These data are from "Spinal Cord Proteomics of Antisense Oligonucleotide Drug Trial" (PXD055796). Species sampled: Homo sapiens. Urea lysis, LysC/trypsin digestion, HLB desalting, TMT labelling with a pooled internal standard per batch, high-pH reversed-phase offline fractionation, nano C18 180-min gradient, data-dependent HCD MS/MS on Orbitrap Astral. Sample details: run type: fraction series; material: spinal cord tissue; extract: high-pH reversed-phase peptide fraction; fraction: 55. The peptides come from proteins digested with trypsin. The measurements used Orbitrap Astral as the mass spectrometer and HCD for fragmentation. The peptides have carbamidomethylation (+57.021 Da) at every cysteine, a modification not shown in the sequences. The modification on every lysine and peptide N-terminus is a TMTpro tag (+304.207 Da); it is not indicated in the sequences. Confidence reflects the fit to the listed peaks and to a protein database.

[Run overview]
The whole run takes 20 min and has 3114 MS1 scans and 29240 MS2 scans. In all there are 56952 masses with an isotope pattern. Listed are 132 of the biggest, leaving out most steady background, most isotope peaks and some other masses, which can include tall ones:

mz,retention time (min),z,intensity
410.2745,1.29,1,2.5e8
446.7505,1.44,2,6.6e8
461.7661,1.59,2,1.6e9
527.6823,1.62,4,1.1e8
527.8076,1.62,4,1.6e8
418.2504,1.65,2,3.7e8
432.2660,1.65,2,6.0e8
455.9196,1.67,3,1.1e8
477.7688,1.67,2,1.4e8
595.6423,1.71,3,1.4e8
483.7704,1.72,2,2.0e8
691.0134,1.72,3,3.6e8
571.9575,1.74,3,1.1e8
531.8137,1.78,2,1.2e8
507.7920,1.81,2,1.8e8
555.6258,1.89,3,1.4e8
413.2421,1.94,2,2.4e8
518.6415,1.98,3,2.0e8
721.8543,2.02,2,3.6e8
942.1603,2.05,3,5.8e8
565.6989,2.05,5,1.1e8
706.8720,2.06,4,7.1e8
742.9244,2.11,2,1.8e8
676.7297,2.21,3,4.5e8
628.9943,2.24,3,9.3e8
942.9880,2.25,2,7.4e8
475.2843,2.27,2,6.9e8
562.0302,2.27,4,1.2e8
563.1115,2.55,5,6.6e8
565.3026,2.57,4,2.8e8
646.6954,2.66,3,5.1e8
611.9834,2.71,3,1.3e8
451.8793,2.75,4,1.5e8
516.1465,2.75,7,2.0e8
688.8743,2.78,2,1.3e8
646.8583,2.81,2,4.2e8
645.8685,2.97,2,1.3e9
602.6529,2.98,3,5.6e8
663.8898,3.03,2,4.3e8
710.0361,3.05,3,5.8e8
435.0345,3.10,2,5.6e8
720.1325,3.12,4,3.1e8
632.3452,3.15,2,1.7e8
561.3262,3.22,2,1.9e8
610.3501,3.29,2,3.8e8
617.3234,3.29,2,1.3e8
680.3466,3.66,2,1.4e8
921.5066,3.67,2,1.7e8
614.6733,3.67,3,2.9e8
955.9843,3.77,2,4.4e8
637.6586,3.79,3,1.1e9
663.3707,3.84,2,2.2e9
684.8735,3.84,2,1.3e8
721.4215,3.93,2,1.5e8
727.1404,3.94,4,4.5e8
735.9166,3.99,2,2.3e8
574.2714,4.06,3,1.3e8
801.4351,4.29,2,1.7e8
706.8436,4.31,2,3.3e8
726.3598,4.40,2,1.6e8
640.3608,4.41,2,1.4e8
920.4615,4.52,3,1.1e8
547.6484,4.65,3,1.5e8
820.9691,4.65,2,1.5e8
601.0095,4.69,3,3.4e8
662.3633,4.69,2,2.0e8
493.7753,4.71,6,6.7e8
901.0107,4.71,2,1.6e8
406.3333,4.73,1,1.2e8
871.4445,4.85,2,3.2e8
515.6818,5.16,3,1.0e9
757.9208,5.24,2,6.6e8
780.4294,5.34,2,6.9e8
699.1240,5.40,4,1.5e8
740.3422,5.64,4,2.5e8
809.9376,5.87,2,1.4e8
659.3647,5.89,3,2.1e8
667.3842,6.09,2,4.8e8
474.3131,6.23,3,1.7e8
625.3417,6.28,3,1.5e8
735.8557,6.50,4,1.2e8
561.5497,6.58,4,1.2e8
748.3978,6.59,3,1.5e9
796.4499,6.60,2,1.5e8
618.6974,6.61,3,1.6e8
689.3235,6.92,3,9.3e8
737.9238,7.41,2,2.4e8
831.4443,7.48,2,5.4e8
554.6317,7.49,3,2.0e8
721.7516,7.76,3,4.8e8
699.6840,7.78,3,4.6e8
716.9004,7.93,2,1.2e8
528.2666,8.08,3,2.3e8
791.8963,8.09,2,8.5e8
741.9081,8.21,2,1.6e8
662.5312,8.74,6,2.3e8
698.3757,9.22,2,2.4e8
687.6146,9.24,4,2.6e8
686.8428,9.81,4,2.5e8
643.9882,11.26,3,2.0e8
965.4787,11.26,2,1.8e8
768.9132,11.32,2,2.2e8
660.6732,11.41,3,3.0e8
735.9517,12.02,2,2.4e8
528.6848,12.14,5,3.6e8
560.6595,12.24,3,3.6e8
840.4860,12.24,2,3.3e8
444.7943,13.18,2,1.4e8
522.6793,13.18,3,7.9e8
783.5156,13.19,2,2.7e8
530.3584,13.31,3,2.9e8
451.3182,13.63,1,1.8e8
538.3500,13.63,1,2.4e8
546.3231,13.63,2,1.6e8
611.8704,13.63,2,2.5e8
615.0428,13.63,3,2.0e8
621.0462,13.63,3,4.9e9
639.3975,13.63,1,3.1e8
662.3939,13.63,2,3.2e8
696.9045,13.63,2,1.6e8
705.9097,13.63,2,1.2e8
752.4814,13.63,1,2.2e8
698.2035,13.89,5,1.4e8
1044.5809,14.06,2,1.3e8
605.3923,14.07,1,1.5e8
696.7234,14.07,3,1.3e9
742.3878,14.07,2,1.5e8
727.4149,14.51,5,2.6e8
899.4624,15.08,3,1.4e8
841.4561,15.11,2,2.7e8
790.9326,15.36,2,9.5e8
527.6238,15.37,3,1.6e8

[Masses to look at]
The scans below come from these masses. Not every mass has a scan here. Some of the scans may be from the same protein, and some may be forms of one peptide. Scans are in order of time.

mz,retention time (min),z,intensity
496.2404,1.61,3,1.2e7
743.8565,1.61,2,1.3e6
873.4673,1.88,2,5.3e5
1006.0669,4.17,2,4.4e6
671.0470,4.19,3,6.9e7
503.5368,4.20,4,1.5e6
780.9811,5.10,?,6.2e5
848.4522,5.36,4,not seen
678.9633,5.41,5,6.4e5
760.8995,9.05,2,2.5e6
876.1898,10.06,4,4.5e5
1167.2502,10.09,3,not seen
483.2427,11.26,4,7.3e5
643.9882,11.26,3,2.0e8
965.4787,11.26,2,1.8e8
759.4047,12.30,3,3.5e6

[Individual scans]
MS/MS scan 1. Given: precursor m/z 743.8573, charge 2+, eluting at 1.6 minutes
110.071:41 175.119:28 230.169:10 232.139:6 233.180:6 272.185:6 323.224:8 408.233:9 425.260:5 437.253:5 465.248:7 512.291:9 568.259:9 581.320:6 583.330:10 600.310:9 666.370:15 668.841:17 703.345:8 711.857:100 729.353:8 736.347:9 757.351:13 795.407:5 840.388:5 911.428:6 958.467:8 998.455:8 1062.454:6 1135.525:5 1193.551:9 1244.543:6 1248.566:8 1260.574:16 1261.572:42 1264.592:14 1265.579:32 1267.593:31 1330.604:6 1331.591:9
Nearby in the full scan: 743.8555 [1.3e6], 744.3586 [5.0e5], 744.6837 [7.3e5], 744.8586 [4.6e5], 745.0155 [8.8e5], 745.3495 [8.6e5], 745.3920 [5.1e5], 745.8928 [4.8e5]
Matched peaks: y1 175.119, y3 425.260, y4 512.291, y5 583.330, b1 465.248, b3 757.351, b6 1062.454, y3-NH3 408.233, y6-CH4SO 666.370, y7-CH4SO 795.407, y8-CH4SO 958.467, b4-CH4SO 840.388, b5-CH4SO 911.428, b6-CH4SO 998.455, a1 437.253, a2 600.310, a3 729.353, parent-CH4SO 2+ 711.857, Imm-H 110.071
Rank 1: CYEM[Oxidation]ASHLR, firm

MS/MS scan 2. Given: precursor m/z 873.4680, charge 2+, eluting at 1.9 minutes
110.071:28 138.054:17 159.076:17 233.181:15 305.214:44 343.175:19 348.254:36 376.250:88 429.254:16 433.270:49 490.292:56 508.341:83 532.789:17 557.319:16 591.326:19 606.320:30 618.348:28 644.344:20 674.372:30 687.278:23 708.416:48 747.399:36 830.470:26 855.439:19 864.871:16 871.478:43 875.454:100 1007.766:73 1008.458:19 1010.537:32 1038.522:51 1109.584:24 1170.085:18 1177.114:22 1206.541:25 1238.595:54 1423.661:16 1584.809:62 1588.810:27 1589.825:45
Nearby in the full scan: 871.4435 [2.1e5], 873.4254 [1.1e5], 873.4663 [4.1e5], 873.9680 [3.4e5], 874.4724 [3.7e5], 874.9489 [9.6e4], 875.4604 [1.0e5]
Matched peaks: y2 508.341, y4 708.416, y5 871.478, b1 376.250, b2 490.292, b3 618.348, b4 747.399, b5 875.454, b6 1038.522, b8 1238.595, a1 348.254, tag ion 305.214
Rank 1: ANQEQYAEGK, firm

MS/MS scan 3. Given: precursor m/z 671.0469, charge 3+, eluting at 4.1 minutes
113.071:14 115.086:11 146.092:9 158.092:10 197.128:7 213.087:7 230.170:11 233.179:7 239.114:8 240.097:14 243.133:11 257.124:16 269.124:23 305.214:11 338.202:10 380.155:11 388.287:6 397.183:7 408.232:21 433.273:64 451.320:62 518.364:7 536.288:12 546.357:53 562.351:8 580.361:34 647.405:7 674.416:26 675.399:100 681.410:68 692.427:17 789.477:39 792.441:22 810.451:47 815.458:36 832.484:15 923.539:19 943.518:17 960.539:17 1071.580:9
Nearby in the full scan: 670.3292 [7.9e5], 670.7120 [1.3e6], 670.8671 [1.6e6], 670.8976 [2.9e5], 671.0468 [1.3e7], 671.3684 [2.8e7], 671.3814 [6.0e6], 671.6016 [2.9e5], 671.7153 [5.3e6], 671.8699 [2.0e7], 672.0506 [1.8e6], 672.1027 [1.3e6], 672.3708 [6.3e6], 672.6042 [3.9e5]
Matched peaks: y1 451.320, y2 580.361, y3 681.410, y4 810.451, y5 923.539, b1 433.273, b2 546.357, b3 675.399, b4 832.484, b5 960.539, y2-H2O 562.351, y4-H2O 792.441, b4-NH3 815.458, b4-NH3 2+ 408.232, b5-NH3 943.518, b6-NH3 1071.580, b6-NH3 2+ 536.288, a2 518.364, a3 647.405, LE internal 243.133, QQ internal 257.124, tag ion 305.214
Rank 1: QLER[Deamidated]QQLETEK, good

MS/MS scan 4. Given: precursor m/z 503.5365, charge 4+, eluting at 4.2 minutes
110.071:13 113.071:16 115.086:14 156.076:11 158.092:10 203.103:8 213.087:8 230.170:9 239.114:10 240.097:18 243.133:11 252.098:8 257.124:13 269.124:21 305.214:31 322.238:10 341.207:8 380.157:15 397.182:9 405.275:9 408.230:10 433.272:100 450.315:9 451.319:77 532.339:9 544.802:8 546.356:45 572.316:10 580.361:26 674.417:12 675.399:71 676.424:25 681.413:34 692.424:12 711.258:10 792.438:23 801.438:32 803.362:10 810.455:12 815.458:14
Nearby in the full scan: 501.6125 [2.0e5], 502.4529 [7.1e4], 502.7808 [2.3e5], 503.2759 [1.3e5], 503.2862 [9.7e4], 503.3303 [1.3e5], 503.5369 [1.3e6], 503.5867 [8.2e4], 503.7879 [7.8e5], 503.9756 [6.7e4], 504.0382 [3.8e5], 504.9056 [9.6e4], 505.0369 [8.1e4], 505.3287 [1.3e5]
Same neutral mass as scan 3, in a different charge state and at about the same time. Recurring here: scan 3's b1, b2, b3, y1, y2, y3 and y4.
Matched peaks: y1 451.319, y2 580.361, y3 681.413, y3 2+ 341.207, y4 810.455, b1 433.272, b2 546.356, b3 675.399, b6 2+ 544.802, y4-H2O 792.438, b4-NH3 815.458, b4-NH3 2+ 408.230, a1 405.275, LE internal 243.133, QQ internal 257.124, tag ion 305.214
Rank 1: QLER[Deamidated]QQLETEK, good

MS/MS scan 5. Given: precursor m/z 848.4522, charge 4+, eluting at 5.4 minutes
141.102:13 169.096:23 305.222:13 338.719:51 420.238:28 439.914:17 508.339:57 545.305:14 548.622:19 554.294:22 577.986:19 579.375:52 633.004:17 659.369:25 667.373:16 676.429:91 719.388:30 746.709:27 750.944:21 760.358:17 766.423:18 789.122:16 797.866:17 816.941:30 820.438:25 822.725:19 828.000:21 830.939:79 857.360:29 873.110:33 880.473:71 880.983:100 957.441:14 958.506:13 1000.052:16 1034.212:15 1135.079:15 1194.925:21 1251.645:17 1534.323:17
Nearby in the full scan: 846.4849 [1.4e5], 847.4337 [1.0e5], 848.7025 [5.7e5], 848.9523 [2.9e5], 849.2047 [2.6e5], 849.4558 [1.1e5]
Matched peaks: y2 508.339, y3 579.375, y4 676.429, y4 2+ 338.719, b6 2+ 659.369, b6 3+ 439.914, b8 2+ 766.423, b9 2+ 830.939, b9 3+ 554.294, b10 2+ 880.473, PA-CO internal 141.102, PA internal 169.096
Rank 1: AEHQDKVDEVPGLSGQSDDVPAGK, good

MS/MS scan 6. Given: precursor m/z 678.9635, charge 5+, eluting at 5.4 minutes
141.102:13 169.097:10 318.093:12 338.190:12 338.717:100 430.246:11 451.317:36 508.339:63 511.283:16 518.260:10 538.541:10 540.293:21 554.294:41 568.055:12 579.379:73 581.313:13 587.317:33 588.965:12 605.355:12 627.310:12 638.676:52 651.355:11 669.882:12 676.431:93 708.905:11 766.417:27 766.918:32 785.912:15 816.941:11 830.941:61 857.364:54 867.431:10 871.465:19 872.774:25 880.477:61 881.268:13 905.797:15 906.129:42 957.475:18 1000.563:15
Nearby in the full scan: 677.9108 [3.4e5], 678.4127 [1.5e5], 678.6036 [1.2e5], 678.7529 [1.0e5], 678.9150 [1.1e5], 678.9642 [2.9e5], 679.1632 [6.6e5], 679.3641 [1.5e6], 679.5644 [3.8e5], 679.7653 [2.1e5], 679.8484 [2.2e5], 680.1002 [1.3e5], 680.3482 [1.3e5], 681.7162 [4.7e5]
Same neutral mass as scan 5, in a different charge state and at about the same time. The peaks in common include scan 5's b8 2+, b9 2+, b9 3+, b10 2+, y2, y3, y4 and y4 2+.
Matched peaks: y1 451.317, y2 508.339, y3 579.379, y4 676.431, y4 2+ 338.717, b7 2+ 708.905, b8 2+ 766.417, b8 3+ 511.283, b9 2+ 830.941, b9 3+ 554.294, b10 2+ 880.477, b10 3+ 587.317, b12 3+ 638.676, b19 3+ 872.774, b20 3+ 905.797, b5-H2O 867.431, b10-H2O 2+ 871.465, PA-CO internal 141.102, PA internal 169.097, SDD internal 318.093, b8 2+ iso1 766.918, b20 3+ iso1 906.129
Rank 1: AEHQDKVDEVPGLSGQSDDVPAGK, good

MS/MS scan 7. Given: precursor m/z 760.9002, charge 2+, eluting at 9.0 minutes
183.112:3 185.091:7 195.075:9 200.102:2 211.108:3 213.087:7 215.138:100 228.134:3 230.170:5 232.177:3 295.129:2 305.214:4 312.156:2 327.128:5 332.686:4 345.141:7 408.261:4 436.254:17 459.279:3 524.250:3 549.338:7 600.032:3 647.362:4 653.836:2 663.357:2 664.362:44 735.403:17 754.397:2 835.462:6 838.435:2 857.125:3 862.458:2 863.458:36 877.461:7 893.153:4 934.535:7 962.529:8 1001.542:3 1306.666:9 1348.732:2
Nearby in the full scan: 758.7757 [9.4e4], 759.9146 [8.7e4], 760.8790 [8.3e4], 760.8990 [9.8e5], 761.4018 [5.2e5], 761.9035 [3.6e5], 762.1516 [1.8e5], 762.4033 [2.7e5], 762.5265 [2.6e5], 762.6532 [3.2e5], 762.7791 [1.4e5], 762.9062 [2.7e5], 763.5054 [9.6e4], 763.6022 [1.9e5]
Matched peaks: y2 215.138, b1 436.254, b2 549.338, b3 664.362, b4 735.403, b5 863.458, b6 962.529, b9 1306.666, y3-H2O 312.156, a1 408.261, a5 835.462, a6 934.535, DP-CO internal 185.091, AQ internal 200.102, DP internal 213.087, QV internal 228.134, QTD-H2O internal 327.128, QTD internal 345.141, tag ion 305.214
Rank 1: MLDAQVQTDPV, firm

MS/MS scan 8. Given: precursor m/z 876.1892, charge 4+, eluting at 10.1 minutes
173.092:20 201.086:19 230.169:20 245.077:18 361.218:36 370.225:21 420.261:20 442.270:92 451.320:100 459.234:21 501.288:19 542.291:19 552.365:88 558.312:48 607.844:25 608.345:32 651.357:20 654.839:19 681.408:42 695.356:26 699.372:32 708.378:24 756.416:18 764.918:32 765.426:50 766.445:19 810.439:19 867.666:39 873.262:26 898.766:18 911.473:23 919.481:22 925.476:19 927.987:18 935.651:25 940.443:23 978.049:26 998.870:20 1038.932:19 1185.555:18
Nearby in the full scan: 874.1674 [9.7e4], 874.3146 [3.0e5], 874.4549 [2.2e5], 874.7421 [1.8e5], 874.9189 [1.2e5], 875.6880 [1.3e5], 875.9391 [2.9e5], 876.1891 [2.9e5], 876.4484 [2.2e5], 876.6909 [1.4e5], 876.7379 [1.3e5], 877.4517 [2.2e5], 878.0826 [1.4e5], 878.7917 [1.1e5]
Matched peaks: y1 451.320, y2 552.365, y3 681.408, y4 810.439, y5 925.476, y7 1185.555, b1 442.270, b4 2+ 370.225, b6 2+ 501.288, b7 2+ 558.312, b8 2+ 607.844, b9 2+ 651.357, b10 2+ 708.378, b11 2+ 764.918, b4-H2O 2+ 361.218, b10-H2O 2+ 699.372, b11-NH3 2+ 756.416, b14-H2O 2+ 927.987, EA-CO internal 173.092, EA internal 201.086, DE internal 245.077, b8 2+ iso1 608.345, b11 2+ iso1 765.426
Rank 1: HPVTVYNVSNLQESLEAEEMDEETK picked at isotope +2, firm

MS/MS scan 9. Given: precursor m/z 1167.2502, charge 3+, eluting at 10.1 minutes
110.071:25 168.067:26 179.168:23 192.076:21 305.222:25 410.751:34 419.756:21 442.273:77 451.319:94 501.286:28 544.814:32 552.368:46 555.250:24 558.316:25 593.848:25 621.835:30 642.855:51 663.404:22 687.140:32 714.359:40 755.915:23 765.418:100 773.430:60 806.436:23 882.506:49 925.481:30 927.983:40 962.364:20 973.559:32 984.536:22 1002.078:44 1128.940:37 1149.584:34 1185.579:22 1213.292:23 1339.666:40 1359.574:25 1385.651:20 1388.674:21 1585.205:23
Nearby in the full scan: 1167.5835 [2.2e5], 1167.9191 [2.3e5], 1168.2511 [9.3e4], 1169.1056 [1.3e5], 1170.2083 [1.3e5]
Matched peaks: y1 451.319, y2 552.368, y5 925.481, y7 1185.579, y9 1385.651, b1 442.273, b5 2+ 419.756, b6 2+ 501.286, b7 2+ 558.316, y3-H2O 663.404, b5-H2O 2+ 410.751, b9-NH3 2+ 642.855, b11-H2O 2+ 755.915, b14-H2O 2+ 927.983, b15-H2O 2+ 984.536, b18-NH3 2+ 1149.584, Imm-H 110.071
Rank 1: HPVTVYNVSNLQESLEAEEMDEETK, good

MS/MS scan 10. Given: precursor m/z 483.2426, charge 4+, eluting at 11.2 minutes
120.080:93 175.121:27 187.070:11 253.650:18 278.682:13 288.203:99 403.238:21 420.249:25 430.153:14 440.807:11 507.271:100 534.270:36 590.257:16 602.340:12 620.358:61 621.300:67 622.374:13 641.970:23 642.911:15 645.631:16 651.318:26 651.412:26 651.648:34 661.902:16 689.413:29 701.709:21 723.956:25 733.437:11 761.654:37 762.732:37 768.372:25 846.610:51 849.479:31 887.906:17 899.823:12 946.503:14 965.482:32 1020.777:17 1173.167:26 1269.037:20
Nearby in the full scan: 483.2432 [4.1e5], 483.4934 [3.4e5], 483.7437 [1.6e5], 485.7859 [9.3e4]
Matched peaks: y1 175.121, y2 288.203, y4 534.270, y5 621.300, y6 768.372, b1 420.249, b2 507.271, b3 620.358, b4 733.437, y10-H2O 2+ 590.257, b3-H2O 602.340, parent 2+ 965.482, GE internal 187.070, Imm-F 120.080
Rank 1: DSLLQDGEFSMDLR, firm

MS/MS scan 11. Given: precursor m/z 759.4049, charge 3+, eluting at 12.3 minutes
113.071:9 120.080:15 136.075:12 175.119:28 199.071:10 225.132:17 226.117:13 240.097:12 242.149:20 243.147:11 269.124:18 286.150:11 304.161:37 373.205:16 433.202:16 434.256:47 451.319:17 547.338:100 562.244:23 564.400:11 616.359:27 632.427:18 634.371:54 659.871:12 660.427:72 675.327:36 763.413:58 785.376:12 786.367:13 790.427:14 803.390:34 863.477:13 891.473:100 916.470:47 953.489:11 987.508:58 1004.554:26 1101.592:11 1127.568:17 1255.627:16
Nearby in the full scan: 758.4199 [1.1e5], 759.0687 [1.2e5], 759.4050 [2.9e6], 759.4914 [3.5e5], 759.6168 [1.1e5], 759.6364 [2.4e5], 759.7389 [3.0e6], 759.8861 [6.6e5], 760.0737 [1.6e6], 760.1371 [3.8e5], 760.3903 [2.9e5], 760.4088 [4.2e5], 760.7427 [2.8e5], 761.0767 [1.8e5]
Matched peaks: y1 175.119, y2 304.161, y3 433.202, y4 562.244, y5 675.327, y6 803.390, y7 916.470, y8 987.508, b1 434.256, b2 547.338, b3 634.371, b4 763.413, b5 891.473, b6 1004.554, y2-H2O 286.150, y6-H2O 785.376, y6-NH3 786.367, y10-NH3 1255.627, b3-H2O 616.359, a5 863.477, QI internal 242.149
Rank 1: ELSEQIQ[Deamidated]RALQLEEER, good

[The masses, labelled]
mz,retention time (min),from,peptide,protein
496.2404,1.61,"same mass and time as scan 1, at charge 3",CYEM[Oxidation]ASHLR,PFN1
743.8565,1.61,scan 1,CYEM[Oxidation]ASHLR,PFN1
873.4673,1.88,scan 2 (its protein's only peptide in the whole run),ANQEQYAEGK,MORF4L1 (rests on one peptide)
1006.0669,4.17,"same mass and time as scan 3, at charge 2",QLER[Deamidated]QQLETEK,EZR
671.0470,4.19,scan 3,QLER[Deamidated]QQLETEK,EZR
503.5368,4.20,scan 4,QLER[Deamidated]QQLETEK,EZR
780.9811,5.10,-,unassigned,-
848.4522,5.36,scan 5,AEHQDKVDEVPGLSGQSDDVPAGK,BCAS1
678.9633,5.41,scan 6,AEHQDKVDEVPGLSGQSDDVPAGK,BCAS1
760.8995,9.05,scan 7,MLDAQVQTDPV,BCAS1
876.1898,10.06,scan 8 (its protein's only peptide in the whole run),HPVTVYNVSNLQESLEAEEMDEETK picked at isotope +2,ZFYVE1 (rests on one peptide)
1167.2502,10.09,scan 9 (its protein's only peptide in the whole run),HPVTVYNVSNLQESLEAEEMDEETK,ZFYVE1 (rests on one peptide)
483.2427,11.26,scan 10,DSLLQDGEFSMDLR,PFN1
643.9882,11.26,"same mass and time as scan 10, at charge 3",DSLLQDGEFSMDLR,PFN1
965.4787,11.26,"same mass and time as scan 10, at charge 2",DSLLQDGEFSMDLR,PFN1
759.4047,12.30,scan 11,ELSEQIQ[Deamidated]RALQLEEER,EZR

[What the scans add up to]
- Scans 1 and 10: 2 peptides of Profilin-1 (PFN1, P07737). These scans cover residues 76-89 and 128-136 of its 140 residues.
- Scans 3, 4 and 11: 2 peptides of Ezrin (EZR, P15311). These scans cover residues 317-327 and 364-379 of its 586 residues.
- Scans 5, 6 and 7: 2 peptides of Breast carcinoma-amplified sequence 1 (BCAS1, O75363). These scans cover residues 218-241 and 565-575 of its 584 residues.